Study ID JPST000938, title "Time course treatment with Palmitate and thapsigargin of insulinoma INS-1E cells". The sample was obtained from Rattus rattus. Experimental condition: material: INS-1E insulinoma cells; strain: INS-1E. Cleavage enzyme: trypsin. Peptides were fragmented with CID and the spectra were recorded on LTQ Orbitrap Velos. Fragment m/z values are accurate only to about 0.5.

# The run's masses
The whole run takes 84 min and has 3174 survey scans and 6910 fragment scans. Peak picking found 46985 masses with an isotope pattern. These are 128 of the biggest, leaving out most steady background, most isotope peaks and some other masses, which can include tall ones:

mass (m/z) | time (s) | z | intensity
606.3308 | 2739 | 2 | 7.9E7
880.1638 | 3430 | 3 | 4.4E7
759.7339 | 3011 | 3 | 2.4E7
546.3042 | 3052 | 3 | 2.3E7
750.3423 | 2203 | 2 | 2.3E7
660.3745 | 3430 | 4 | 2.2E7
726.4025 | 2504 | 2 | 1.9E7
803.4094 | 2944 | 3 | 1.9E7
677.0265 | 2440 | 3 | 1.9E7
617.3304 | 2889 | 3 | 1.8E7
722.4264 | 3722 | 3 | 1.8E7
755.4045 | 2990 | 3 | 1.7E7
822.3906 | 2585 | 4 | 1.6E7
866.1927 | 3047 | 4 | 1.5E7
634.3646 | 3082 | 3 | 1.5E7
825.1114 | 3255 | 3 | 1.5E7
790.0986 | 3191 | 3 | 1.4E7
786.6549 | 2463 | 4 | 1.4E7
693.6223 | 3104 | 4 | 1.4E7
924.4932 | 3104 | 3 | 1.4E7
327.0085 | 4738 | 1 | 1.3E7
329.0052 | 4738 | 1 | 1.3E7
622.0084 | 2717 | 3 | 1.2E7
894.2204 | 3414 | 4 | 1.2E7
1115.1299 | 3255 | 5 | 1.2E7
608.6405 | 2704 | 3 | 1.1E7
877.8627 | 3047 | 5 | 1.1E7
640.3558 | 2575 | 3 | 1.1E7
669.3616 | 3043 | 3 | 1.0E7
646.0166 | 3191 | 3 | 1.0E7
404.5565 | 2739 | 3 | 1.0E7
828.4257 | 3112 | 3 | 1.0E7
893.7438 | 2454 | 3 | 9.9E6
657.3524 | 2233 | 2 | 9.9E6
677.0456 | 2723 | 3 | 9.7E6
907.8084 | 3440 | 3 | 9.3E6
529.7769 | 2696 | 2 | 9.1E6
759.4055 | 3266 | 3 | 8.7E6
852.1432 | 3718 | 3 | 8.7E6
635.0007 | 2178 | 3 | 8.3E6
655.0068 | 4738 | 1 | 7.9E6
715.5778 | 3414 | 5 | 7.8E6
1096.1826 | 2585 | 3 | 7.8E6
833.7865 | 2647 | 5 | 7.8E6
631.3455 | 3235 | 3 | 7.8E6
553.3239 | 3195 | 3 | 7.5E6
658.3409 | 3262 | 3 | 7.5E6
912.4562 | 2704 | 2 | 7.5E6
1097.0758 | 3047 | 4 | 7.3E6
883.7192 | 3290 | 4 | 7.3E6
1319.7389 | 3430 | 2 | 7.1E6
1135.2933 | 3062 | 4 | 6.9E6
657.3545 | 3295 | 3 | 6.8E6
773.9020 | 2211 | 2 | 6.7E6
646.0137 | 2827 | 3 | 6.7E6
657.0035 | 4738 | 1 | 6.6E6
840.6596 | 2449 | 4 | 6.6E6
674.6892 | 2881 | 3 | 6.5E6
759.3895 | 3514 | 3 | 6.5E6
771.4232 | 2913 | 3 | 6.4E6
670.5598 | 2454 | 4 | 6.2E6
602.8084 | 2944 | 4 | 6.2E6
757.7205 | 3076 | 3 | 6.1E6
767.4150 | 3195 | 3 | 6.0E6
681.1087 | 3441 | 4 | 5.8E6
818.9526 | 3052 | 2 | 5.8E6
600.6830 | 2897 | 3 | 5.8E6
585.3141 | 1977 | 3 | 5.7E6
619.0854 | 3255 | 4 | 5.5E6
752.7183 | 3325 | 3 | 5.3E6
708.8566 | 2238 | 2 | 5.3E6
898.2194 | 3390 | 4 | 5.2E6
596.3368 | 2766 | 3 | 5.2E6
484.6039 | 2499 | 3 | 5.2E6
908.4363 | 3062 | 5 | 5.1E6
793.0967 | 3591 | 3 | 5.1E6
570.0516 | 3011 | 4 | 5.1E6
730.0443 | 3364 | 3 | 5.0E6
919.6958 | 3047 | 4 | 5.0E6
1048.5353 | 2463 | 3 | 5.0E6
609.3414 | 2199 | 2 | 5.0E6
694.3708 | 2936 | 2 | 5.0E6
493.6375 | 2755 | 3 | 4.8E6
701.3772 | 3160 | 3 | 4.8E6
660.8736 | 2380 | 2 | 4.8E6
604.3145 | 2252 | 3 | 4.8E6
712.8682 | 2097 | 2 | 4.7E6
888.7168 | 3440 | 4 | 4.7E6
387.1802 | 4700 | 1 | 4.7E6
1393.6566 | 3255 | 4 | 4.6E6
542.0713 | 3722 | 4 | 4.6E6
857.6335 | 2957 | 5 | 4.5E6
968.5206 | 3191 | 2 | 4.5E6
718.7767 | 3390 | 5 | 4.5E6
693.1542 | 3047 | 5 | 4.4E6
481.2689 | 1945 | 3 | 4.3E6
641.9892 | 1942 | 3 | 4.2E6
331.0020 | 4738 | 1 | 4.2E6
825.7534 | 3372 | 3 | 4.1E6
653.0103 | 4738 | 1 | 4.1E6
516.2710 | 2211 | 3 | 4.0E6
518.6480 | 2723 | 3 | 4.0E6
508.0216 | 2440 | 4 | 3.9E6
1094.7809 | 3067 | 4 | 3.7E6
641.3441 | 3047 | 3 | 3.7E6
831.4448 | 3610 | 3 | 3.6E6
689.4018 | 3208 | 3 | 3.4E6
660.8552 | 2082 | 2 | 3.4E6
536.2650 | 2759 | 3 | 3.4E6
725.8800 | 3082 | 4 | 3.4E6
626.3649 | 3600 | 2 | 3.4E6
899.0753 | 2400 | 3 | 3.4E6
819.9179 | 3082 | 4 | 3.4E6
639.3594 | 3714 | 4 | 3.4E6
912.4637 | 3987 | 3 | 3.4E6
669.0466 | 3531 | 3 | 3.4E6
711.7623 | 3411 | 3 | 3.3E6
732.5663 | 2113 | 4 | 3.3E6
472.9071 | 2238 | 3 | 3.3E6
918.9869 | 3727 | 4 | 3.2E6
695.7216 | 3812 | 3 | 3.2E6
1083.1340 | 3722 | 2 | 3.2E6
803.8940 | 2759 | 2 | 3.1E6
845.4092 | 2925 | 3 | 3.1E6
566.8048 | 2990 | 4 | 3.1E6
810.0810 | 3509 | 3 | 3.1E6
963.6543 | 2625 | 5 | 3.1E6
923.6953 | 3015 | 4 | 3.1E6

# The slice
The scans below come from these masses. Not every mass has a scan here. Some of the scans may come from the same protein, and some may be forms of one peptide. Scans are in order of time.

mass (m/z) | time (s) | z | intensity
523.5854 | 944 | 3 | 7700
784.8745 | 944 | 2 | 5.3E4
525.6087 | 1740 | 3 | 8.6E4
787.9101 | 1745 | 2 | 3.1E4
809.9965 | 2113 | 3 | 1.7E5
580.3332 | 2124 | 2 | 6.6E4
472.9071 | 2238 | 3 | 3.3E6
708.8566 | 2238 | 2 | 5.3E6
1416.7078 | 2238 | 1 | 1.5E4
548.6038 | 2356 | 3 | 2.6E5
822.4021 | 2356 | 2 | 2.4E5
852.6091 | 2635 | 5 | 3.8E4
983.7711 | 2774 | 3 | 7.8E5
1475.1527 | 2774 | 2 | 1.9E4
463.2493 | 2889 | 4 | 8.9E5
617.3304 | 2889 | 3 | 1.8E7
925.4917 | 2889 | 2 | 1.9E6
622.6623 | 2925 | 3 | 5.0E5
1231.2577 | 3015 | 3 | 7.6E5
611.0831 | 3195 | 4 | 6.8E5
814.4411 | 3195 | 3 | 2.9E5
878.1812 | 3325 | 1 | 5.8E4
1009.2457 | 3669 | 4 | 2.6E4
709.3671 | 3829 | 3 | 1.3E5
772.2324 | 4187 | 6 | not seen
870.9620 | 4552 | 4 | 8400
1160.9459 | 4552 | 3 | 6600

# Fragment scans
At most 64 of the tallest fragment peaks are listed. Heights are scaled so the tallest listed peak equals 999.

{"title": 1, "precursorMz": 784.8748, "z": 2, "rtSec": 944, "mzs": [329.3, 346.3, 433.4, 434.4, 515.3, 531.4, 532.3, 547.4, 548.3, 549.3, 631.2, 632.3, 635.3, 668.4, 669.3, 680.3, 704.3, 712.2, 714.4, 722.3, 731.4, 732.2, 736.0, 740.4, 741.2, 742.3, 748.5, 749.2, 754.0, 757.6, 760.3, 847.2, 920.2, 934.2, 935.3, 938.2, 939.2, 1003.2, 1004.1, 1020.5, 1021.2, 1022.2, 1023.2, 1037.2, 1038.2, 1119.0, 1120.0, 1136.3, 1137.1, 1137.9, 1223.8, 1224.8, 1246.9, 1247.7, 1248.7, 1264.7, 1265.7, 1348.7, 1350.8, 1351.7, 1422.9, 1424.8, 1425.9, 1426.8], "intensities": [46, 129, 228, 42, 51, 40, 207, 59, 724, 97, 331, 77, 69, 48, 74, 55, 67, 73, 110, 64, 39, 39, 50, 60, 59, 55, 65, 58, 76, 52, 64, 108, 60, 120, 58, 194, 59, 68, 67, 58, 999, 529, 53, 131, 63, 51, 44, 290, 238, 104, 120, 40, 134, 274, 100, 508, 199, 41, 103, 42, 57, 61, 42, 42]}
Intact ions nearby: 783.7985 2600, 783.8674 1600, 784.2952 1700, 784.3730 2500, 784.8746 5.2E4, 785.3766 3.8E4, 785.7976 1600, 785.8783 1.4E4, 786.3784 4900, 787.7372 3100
Suggested sequence: (itraq8)-QDSSSEVGENGR
Probability: 99%
From: ubiquitinyl hydrolase 1 (Usp24, A0A8I6A2B7, Rattus norvegicus)
Ions assigned: 346.3 -> y3; 433.4 -> b1; 434.4 -> b1 iso1; 532.3 -> y5; 548.3 -> b2; 549.3 -> b2 iso1; 631.2 -> y6; 632.3 -> y6 iso1; 635.3 -> b3; 704.3 -> b4-H2O; 722.3 -> b4; 760.3 -> y7; 847.2 -> y8; 920.2 -> b6-H2O; 934.2 -> y9; 935.3 -> y9 iso1; 938.2 -> b6; 939.2 -> b6 iso1; 1021.2 -> y10; 1022.2 -> y10 iso1; 1037.2 -> b7; 1038.2 -> b7 iso1; 1136.3 -> y11

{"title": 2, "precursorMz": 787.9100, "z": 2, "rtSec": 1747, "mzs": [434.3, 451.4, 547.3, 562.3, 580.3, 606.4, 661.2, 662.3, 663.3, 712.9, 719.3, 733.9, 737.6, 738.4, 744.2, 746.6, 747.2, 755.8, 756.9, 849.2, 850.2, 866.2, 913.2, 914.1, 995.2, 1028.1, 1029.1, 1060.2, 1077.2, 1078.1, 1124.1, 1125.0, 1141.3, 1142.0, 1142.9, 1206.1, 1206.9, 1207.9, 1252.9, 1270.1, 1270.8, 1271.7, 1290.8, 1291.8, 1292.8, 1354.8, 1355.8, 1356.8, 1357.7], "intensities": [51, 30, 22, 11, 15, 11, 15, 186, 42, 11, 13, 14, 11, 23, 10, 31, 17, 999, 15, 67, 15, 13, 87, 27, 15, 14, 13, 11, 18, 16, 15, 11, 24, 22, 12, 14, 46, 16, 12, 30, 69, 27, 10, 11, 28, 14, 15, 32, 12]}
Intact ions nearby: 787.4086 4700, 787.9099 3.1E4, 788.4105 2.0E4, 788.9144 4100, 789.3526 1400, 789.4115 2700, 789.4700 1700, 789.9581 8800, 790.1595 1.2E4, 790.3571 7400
Suggested sequence: (itraq8)-ELDGM(ox)EEK(itraq8)
Probability: 90%
From: Unconventional myosin-XIX (Myo19, D3Z8I9, Rattus norvegicus)
Ions assigned: 451.4 -> y1; 547.3 -> b2; 662.3 -> b3; 663.3 -> b3 iso1; 913.2 -> y5; 914.1 -> y5 iso1

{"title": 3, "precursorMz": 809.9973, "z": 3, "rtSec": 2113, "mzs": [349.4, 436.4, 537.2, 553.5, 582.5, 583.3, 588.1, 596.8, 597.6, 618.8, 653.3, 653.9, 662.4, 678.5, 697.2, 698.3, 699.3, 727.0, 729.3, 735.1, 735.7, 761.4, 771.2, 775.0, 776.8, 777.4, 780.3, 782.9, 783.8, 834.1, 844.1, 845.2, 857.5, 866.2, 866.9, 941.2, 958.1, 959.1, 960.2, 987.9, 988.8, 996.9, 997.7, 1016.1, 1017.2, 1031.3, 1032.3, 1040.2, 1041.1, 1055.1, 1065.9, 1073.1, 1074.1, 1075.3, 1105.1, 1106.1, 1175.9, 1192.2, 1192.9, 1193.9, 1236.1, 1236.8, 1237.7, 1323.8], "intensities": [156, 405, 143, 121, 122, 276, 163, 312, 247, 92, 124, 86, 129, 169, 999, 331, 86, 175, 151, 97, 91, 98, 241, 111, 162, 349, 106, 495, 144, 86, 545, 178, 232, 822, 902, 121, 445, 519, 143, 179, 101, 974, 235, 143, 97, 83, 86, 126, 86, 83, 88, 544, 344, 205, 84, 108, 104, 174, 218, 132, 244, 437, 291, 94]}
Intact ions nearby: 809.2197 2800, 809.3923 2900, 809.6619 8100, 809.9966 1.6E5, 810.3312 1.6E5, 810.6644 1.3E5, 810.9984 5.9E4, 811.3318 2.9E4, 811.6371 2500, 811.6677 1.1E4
Suggested sequence: not identified

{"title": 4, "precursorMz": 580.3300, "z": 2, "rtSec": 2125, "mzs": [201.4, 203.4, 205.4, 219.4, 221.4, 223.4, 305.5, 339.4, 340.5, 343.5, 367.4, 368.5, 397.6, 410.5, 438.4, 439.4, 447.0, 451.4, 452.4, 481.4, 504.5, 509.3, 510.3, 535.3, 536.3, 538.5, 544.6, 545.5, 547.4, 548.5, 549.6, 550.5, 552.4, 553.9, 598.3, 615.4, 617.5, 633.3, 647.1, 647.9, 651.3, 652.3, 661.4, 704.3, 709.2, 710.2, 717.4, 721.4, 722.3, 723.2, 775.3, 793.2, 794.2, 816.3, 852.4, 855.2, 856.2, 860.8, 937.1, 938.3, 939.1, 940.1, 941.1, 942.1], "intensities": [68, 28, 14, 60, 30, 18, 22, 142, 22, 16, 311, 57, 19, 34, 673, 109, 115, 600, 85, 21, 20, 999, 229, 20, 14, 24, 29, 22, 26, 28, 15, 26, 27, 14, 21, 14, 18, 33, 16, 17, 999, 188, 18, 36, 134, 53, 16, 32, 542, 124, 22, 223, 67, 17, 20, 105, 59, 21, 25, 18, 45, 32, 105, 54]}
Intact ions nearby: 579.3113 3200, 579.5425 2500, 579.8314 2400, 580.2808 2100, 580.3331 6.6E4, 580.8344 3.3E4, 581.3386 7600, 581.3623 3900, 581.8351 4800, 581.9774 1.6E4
Suggested sequence: unknown

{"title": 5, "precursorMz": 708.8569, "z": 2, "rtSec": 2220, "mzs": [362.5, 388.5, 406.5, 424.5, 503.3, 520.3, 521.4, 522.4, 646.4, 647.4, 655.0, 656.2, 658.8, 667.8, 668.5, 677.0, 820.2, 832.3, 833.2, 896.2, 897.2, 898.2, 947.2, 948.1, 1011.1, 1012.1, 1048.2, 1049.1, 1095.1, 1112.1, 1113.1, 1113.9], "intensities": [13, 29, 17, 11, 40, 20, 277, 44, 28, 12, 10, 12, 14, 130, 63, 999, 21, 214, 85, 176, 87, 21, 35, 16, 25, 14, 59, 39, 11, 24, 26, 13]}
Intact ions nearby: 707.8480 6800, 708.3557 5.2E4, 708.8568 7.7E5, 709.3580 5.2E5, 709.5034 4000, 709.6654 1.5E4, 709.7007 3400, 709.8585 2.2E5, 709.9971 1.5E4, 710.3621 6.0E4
Suggested sequence: (itraq8)-TN(deam)GEIFQM(ox)R
Probability: 95%
From: Annexin A10 (Anxa10, A0ABK0L9T9, Rattus norvegicus)
Ions assigned: 503.3 -> b2-H2O; 521.4 -> b2; 522.4 -> b2 iso1; 820.2 -> b5; 896.2 -> y7; 897.2 -> y7 iso1; 1011.1 -> y8; 1012.1 -> y8 iso1

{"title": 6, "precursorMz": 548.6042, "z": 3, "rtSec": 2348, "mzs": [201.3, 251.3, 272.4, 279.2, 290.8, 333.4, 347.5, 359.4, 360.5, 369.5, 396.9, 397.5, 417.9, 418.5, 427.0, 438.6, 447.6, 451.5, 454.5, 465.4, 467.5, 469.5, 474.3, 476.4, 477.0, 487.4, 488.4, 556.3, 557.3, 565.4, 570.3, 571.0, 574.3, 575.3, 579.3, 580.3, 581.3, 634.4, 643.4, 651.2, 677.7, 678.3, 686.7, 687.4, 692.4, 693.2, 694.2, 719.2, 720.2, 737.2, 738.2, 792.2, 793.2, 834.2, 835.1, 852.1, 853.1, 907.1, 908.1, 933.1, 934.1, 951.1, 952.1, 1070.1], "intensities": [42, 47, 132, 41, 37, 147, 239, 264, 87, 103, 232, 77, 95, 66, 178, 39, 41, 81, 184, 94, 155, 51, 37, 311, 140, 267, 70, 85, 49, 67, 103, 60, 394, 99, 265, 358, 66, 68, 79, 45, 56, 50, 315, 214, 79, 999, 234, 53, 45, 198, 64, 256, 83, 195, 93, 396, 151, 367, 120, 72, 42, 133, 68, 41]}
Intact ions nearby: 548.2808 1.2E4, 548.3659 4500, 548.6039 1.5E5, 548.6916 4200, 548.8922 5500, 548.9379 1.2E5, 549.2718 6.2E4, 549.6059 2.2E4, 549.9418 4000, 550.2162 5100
Suggested sequence: (itraq8)-C(cam)DIVDYSQSPR
Probability: 99%
From: Very long chain fatty acid elongase 7 (Elovl7, D4ADY9, Rattus norvegicus)
Ions assigned: 369.5 -> y6^2+; 427.0 -> y7^2+; 454.5 -> b5^2+; 476.4 -> y8^2+; 487.4 -> y4; 488.4 -> y4 iso1; 570.3 -> b7-H2O^2+; 574.3 -> y5; 575.3 -> y5 iso1; 579.3 -> b7^2+; 580.3 -> b2; 581.3 -> b2 iso1; 634.4 -> b8-H2O^2+; 643.4 -> b8^2+; 686.7 -> b9^2+; 693.2 -> b3; 694.2 -> b3 iso1; 719.2 -> y6-H2O; 737.2 -> y6; 738.2 -> y6 iso1; 792.2 -> b4; 793.2 -> b4 iso1; 852.1 -> y7; 853.1 -> y7 iso1; 907.1 -> b5; 908.1 -> b5 iso1

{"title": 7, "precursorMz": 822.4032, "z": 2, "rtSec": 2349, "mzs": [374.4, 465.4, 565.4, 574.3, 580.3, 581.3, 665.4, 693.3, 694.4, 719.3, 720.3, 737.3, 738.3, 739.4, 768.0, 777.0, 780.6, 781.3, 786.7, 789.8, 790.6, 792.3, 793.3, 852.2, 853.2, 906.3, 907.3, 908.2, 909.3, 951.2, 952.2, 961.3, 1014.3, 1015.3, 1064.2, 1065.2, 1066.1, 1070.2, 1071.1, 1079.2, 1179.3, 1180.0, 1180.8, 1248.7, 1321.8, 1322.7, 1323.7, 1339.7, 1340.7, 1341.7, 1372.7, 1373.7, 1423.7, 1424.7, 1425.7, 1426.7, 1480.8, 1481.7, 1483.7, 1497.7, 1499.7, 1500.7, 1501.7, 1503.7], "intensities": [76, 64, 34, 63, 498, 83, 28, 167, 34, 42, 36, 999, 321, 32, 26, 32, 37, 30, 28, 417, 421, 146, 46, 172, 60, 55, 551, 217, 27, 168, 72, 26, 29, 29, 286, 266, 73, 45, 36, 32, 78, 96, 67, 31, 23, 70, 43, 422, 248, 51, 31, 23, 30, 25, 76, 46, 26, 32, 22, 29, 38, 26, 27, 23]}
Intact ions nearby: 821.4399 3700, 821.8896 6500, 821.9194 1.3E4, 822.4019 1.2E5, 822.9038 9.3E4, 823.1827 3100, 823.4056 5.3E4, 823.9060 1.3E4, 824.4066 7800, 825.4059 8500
Same neutral mass as scan 6, at another charge and at about the same time. Shared peaks include that scan's b2, b3, b4, b5, y5, y6 and y7.
Suggested sequence: (itraq8)-C(cam)DIVDYSQSPR
Probability: 99%
From: Very long chain fatty acid elongase 7 (Elovl7, D4ADY9, Rattus norvegicus)
Ions assigned: 574.3 -> y5; 580.3 -> b2; 581.3 -> b2 iso1; 665.4 -> a3; 693.3 -> b3; 694.4 -> b3 iso1; 719.3 -> y6-H2O; 737.3 -> y6; 738.3 -> y6 iso1; 792.3 -> b4; 793.3 -> b4 iso1; 852.2 -> y7; 853.2 -> y7 iso1; 907.3 -> b5; 908.2 -> b5 iso1; 951.2 -> y8; 952.2 -> y8 iso1; 1064.2 -> y9; 1179.3 -> y10; 1372.7 -> b9; 1373.7 -> b9 iso1

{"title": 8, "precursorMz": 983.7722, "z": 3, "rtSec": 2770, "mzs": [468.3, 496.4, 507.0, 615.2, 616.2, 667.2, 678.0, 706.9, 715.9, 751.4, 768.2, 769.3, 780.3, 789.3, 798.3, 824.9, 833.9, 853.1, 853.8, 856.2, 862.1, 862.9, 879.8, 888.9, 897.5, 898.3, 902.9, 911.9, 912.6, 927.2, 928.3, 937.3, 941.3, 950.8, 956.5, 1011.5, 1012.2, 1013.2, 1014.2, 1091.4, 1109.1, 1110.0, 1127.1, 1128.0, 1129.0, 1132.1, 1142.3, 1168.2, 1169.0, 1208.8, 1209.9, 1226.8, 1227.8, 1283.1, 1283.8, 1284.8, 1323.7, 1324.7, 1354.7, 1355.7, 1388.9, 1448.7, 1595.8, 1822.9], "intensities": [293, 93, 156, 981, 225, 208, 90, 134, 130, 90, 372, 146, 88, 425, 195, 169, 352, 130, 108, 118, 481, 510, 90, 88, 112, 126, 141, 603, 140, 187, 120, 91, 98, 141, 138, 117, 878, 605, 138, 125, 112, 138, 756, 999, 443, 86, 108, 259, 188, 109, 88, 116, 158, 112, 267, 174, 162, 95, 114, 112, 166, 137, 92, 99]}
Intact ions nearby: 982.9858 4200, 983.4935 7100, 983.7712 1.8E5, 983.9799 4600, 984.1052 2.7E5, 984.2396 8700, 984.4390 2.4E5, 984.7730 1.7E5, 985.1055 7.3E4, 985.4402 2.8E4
Suggested sequence: (itraq8)-YM(ox)PGSAGMDTTM(diox)AGVDPFTGNSAYR
Probability: 30%
Alternative assignments: (itraq8)-YM(ox)PGSAGM(diox)DTTMAGVDPFTGNSAYR [30%]; (itraq8)-YMP(ox)GSAGM(diox)DTTMAGVDPFTGNSAYR [25%]
The site of the modification is ambiguous.
From: Phospholipase A-2-activating protein (Plaa, P54319, Rattus norvegicus)
Ions assigned (best match): 468.3 -> b1; 496.4 -> y4; 615.2 -> b2; 616.2 -> b2 iso1; 667.2 -> y6; 678.0 -> y13^2+; 768.2 -> y7; 789.3 -> b12-H2O^2+; 798.3 -> b12^2+; 824.9 -> b13-H2O^2+; 833.9 -> b13^2+; 856.2 -> b5; 862.9 -> b14^2+; 898.3 -> y8-NH3; 902.9 -> b15-H2O^2+; 911.9 -> b15^2+; 927.2 -> b6; 928.3 -> b6 iso1; 1012.2 -> y19^2+ or y9; 1091.4 -> b18^2+ or y21^2+; 1127.1 -> y10; 1142.3 -> b19^2+; 1168.2 -> y23^2+; 1227.8 -> b21^2+; 1354.7 -> y13; 1355.7 -> y13 iso1; 1595.8 -> b12; 1822.9 -> b15

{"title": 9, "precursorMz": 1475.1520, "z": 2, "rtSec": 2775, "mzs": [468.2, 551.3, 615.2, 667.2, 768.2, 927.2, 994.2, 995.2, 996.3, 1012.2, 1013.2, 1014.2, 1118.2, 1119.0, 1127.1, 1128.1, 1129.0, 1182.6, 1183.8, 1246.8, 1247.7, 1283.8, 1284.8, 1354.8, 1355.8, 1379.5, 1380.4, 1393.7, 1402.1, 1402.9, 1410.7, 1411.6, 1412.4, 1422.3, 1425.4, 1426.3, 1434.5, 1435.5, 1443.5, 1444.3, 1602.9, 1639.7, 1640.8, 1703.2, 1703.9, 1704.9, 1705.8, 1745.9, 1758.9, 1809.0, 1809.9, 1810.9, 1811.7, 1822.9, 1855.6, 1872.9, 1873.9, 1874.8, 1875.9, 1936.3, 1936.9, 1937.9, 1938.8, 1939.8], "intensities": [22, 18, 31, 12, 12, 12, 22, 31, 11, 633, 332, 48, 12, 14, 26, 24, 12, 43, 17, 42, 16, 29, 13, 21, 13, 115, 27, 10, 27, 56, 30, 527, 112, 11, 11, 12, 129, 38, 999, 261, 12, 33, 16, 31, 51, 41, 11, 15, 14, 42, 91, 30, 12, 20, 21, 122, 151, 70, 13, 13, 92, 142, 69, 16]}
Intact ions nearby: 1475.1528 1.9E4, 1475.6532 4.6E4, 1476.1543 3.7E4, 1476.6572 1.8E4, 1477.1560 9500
Suggested sequence: (itraq8)-YMPGSAGM(diox)DTTM(ox)AGVDPFTGNSAYR
Probability: 25%
Alternative assignments: (itraq8)-YM(diox)PGSAGMDTTM(ox)AGVDPFTGNSAYR [15%]
The site of the modification is ambiguous.
From: Phospholipase A-2-activating protein (Plaa, P54319, Rattus norvegicus), if the peptide is right
Ions assigned (best match): 468.2 -> b1; 1012.2 -> y9; 1013.2 -> y9 iso1; 1246.8 -> b9; 1247.7 -> b9 iso1; 1283.8 -> y12; 1284.8 -> y12 iso1; 1354.8 -> y13; 1355.8 -> y13 iso1; 1703.9 -> y16; 1704.9 -> y16 iso1; 1822.9 -> b15; 1937.9 -> b16; 1938.8 -> b16 iso1

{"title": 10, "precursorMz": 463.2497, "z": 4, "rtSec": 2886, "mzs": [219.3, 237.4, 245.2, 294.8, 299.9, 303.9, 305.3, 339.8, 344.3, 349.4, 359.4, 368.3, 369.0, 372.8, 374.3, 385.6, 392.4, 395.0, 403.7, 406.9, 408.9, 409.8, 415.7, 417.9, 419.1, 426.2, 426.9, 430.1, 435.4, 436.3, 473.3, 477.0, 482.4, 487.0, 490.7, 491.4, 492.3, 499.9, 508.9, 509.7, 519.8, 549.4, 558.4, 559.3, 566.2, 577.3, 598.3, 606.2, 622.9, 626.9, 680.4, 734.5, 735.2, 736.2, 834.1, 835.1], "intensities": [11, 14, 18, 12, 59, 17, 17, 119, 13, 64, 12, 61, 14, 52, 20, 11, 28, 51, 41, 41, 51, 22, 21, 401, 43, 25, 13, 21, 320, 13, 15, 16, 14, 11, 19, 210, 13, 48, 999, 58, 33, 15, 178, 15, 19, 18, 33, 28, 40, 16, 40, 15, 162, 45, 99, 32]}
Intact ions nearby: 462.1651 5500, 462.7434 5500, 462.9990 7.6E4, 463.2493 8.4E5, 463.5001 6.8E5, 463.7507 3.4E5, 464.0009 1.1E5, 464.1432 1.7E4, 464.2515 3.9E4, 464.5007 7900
Suggested sequence: (itraq8)-SVDEVFGDVM(ox)K(itraq8)
Probability: 99%
From: UMP-CMP kinase (Cmpk1, Q4KM73, Rattus norvegicus)
Ions assigned: 417.9 -> b5^2+; 435.4 -> y5^2+; 491.4 -> b6^2+ or b2; 508.9 -> y6^2+; 519.8 -> b7^2+; 558.4 -> y7^2+; 598.3 -> y2; 606.2 -> b3; 622.9 -> y8^2+; 735.2 -> b4; 736.2 -> b4 iso1; 834.1 -> b5; 835.1 -> b5 iso1

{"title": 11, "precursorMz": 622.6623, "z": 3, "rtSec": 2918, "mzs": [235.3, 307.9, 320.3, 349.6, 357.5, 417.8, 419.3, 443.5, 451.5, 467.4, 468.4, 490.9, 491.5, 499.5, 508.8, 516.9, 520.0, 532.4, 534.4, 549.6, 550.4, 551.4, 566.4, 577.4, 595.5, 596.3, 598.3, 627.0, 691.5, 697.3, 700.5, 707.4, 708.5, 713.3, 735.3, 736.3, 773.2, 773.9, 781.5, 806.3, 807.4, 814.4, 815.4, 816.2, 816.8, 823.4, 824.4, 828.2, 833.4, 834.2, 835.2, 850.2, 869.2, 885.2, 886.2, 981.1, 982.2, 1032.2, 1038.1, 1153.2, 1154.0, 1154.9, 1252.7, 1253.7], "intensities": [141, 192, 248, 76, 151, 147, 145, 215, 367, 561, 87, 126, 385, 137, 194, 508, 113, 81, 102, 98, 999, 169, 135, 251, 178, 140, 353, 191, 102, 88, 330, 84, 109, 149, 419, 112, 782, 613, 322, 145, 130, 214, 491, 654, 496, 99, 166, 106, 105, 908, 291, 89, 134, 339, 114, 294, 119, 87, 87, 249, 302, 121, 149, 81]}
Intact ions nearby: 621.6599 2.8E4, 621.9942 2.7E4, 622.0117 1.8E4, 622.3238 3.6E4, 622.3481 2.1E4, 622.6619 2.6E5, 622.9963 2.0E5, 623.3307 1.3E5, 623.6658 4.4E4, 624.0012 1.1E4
Compared with scan 10, the neutral mass is about 16.00 Da heavier. The peaks in common include that scan's b4, b5, b5^2+ and b7^2+. Moved by the same mass, divided by the ion's charge: scan 10's y5^2+ to 443.5, y6^2+ to 516.9, y7^2+ to 566.4.
Suggested sequence: (itraq8)-SVDEVFGDVM(diox)K(itraq8)
Probability: 90%
From: UMP-CMP kinase (Cmpk1, Q4KM73, Rattus norvegicus)
Ions assigned: 417.8 -> b5^2+; 443.5 -> y5^2+; 451.5 -> y1; 491.5 -> b6^2+; 516.9 -> y6^2+; 520.0 -> b7^2+; 566.4 -> y7^2+; 577.4 -> b8^2+; 627.0 -> b9^2+; 708.5 -> b10^2+; 713.3 -> y3; 735.3 -> b4; 736.3 -> b4 iso1; 828.2 -> y4; 834.2 -> b5; 835.2 -> b5 iso1; 885.2 -> y5; 886.2 -> y5 iso1; 1153.2 -> b8

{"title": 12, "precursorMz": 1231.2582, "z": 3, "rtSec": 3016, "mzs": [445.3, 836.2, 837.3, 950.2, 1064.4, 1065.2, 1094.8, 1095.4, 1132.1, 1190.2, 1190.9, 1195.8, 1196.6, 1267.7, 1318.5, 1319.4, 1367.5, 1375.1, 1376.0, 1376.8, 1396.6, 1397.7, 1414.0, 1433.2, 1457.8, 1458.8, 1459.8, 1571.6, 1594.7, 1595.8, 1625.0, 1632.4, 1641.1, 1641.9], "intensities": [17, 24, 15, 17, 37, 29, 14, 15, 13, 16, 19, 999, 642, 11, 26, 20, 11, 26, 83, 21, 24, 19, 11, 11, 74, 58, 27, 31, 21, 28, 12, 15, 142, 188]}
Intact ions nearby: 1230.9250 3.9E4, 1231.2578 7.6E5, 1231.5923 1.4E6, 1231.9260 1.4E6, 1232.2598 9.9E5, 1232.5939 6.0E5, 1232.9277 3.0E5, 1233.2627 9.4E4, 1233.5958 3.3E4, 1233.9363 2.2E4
Suggested sequence: (itraq8)-MSAQENVPVM(diox)NGVAGADSEDYNPWADRK(itraq8)
Probability: 20%
Alternative assignments: (itraq8)-TGSLGSSNGDSGTEREVSDSQAGQNTK(itraq8)EER [10%]; (itraq8)-MSAQENVPVMNGVAGADSEDYNPW(diox)ADRK(itraq8) [5%]; (itraq8)-M(diox)SAQENVPVMNGVAGADSEDYNPWADRK(itraq8) [5%]
From: BAR/IMD domain-containing adapter protein 2 (Baiap2, Q6GMN2, Rattus norvegicus), if the peptide is right
Ions assigned (best match): 1064.4 -> b7; 1594.7 -> b12

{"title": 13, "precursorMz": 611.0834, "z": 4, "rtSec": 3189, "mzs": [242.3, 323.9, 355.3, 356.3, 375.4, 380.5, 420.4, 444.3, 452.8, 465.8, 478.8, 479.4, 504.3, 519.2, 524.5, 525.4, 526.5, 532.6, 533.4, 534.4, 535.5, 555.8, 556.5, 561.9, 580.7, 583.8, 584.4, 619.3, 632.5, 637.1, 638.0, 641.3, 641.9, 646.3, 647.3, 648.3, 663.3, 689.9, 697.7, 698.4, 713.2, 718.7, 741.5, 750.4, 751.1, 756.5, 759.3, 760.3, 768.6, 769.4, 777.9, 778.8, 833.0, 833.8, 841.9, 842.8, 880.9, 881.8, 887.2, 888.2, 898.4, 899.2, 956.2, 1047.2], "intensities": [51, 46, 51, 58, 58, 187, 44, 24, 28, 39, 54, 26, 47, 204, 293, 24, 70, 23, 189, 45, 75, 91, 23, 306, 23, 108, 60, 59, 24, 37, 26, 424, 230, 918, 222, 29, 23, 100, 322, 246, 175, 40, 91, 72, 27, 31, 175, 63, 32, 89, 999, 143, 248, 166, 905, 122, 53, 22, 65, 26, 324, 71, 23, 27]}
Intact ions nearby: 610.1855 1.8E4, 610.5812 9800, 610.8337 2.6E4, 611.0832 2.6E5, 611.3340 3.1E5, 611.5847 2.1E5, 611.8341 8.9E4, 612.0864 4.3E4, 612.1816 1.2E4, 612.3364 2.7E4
Suggested sequence: (itraq8)-DLILQC(cam)LDDK(itraq8)DESIR
Probability: 99%
From: AP-3 complex subunit delta-1 (Ap3d1, F7F0K5, Rattus norvegicus)
Ions assigned: 380.5 -> b4^2+; 504.3 -> y4; 519.2 -> y10^3+; 524.5 -> b6^2+; 533.4 -> b2; 534.4 -> b2 iso1; 561.9 -> y11^3+; 580.7 -> b7^2+; 583.8 -> y7^2+; 619.3 -> y5; 641.3 -> y8^2+; 646.3 -> b3; 647.3 -> b3 iso1; 697.7 -> y9^2+; 741.5 -> b4-H2O; 759.3 -> b4; 760.3 -> b4 iso1; 777.9 -> y10^2+; 833.0 -> y11-H2O^2+; 841.9 -> y11^2+; 898.4 -> y12^2+

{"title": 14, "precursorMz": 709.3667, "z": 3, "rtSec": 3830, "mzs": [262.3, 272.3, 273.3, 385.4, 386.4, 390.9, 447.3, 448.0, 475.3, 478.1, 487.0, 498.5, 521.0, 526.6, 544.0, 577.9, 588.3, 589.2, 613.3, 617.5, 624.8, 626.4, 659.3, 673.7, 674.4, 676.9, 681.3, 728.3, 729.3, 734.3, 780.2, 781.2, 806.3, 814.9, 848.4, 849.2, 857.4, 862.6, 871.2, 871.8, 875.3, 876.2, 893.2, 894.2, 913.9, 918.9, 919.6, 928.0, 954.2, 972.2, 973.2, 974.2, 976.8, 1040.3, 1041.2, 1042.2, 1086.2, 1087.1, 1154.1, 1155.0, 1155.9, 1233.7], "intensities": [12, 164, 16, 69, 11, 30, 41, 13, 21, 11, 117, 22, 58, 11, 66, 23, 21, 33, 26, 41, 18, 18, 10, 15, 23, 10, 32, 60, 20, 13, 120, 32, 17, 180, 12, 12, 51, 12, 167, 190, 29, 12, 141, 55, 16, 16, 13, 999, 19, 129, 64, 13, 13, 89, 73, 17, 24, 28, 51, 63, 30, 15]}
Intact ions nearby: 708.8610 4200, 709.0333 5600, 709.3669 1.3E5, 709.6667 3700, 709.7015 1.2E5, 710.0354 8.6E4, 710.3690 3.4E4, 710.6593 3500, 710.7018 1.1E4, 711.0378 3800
Suggested sequence: (itraq8)-SC(cam)EVLFNPFDDIIPR
Probability: 99%
From: Spliceosome-associated protein CWC27 homolog (Cwc27, Q5XIB2, Rattus norvegicus)
Ions assigned: 272.3 -> y2; 487.0 -> y8^2+; 577.9 -> b7^2+; 613.3 -> y5; 681.3 -> b3; 728.3 -> y6; 729.3 -> y6 iso1; 780.2 -> b4; 781.2 -> b4 iso1; 814.9 -> b11^2+; 871.8 -> b12^2+; 893.2 -> b5; 894.2 -> b5 iso1; 928.0 -> b13^2+; 972.2 -> y8; 973.2 -> y8 iso1; 1040.3 -> b6; 1041.2 -> b6 iso1

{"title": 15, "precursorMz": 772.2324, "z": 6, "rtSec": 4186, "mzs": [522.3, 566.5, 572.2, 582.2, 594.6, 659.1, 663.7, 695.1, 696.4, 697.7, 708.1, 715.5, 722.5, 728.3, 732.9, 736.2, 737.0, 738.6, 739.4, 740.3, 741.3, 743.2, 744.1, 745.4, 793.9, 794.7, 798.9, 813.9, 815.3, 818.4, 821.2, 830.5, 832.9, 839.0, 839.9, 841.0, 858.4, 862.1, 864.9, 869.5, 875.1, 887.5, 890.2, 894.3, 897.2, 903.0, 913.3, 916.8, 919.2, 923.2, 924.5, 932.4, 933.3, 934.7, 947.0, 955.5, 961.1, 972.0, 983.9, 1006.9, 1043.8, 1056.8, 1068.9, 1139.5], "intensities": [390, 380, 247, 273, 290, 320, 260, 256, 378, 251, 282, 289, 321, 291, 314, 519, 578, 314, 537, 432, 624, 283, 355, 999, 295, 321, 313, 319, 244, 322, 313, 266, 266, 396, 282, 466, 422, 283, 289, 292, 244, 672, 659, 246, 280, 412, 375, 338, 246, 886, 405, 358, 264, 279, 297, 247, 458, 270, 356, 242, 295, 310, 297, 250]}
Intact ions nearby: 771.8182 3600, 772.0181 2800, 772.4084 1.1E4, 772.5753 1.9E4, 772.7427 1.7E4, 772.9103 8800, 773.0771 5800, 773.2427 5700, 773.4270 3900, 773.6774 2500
Suggested sequence: unassigned

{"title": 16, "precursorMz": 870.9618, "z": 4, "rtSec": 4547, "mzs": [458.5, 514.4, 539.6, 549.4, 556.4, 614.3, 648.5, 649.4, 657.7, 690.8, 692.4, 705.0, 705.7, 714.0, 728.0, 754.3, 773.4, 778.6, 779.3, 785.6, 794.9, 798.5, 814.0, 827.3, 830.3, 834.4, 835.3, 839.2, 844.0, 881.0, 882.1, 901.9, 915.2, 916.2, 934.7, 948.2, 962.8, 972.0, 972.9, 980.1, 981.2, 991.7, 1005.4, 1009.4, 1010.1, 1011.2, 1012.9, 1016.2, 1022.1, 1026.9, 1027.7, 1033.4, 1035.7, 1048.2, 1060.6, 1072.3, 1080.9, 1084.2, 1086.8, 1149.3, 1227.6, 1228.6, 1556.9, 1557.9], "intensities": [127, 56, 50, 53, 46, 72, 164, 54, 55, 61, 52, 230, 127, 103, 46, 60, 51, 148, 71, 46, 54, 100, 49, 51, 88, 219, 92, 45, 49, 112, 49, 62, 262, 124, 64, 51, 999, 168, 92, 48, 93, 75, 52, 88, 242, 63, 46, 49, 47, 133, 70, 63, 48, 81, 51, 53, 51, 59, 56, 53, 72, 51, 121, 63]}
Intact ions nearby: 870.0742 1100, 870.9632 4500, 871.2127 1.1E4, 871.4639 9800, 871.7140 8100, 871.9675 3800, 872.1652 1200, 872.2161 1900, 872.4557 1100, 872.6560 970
Suggested sequence: (itraq8)-AFLEYVAESLEPPSPFELLEPPATGGFLR
Probability: 90%
From: Microtubule-associated protein 1S (Map1s, P0C5W1, Rattus norvegicus)
Ions assigned: 458.5 -> y9^2+; 549.4 -> y5; 962.8 -> y18^2+; 1009.4 -> b6-H2O; 1084.2 -> y20^2+; 1556.9 -> b11; 1557.9 -> b11 iso1

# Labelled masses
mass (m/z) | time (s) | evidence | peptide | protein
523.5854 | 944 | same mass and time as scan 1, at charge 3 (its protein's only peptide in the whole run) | (itraq8)-QDSSSEVGENGR | Usp24 (rests on one peptide)
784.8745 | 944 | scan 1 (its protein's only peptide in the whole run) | (itraq8)-QDSSSEVGENGR | Usp24 (rests on one peptide)
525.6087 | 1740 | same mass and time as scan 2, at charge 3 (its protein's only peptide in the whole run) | (itraq8)-ELDGM(ox)EEK(itraq8) | Myo19 (rests on one peptide)
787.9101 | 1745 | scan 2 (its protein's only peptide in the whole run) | (itraq8)-ELDGM(ox)EEK(itraq8) | Myo19 (rests on one peptide)
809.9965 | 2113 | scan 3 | unknown | -
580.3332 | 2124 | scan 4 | unknown | -
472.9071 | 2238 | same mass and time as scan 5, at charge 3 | (itraq8)-TN(deam)GEIFQM(ox)R | Anxa10
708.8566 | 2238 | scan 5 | (itraq8)-TN(deam)GEIFQM(ox)R | Anxa10
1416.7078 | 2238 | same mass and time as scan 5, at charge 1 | (itraq8)-TN(deam)GEIFQM(ox)R | Anxa10
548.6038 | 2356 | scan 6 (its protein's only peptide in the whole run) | (itraq8)-C(cam)DIVDYSQSPR | Elovl7 (rests on one peptide)
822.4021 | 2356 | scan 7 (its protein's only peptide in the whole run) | (itraq8)-C(cam)DIVDYSQSPR | Elovl7 (rests on one peptide)
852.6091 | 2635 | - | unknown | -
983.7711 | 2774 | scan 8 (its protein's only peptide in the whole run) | (itraq8)-YM(ox)PGSAGMDTTM(diox)AGVDPFTGNSAYR (site uncertain) | Plaa (rests on one peptide)
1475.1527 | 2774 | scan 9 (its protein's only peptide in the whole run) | (itraq8)-YMPGSAGM(diox)DTTM(ox)AGVDPFTGNSAYR (only a guess) | Plaa, if the peptide is right (rests on one peptide)
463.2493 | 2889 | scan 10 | (itraq8)-SVDEVFGDVM(ox)K(itraq8) | Cmpk1
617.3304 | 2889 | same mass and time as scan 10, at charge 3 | (itraq8)-SVDEVFGDVM(ox)K(itraq8) | Cmpk1
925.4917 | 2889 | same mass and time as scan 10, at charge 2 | (itraq8)-SVDEVFGDVM(ox)K(itraq8) | Cmpk1
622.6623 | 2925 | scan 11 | (itraq8)-SVDEVFGDVM(diox)K(itraq8) | Cmpk1
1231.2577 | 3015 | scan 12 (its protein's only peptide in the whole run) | (itraq8)-MSAQENVPVM(diox)NGVAGADSEDYNPWADRK(itraq8) (only a guess) | Baiap2, if the peptide is right (rests on one peptide)
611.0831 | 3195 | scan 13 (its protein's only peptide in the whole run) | (itraq8)-DLILQC(cam)LDDK(itraq8)DESIR | Ap3d1 (rests on one peptide)
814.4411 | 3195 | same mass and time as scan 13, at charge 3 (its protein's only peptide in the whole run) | (itraq8)-DLILQC(cam)LDDK(itraq8)DESIR | Ap3d1 (rests on one peptide)
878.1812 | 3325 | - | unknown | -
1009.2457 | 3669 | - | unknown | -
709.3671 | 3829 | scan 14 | (itraq8)-SC(cam)EVLFNPFDDIIPR | Cwc27
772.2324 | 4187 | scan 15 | unknown | -
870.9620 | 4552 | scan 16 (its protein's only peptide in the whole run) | (itraq8)-AFLEYVAESLEPPSPFELLEPPATGGFLR | Map1s (rests on one peptide)
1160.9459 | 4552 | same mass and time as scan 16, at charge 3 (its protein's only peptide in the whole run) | (itraq8)-AFLEYVAESLEPPSPFELLEPPATGGFLR | Map1s (rests on one peptide)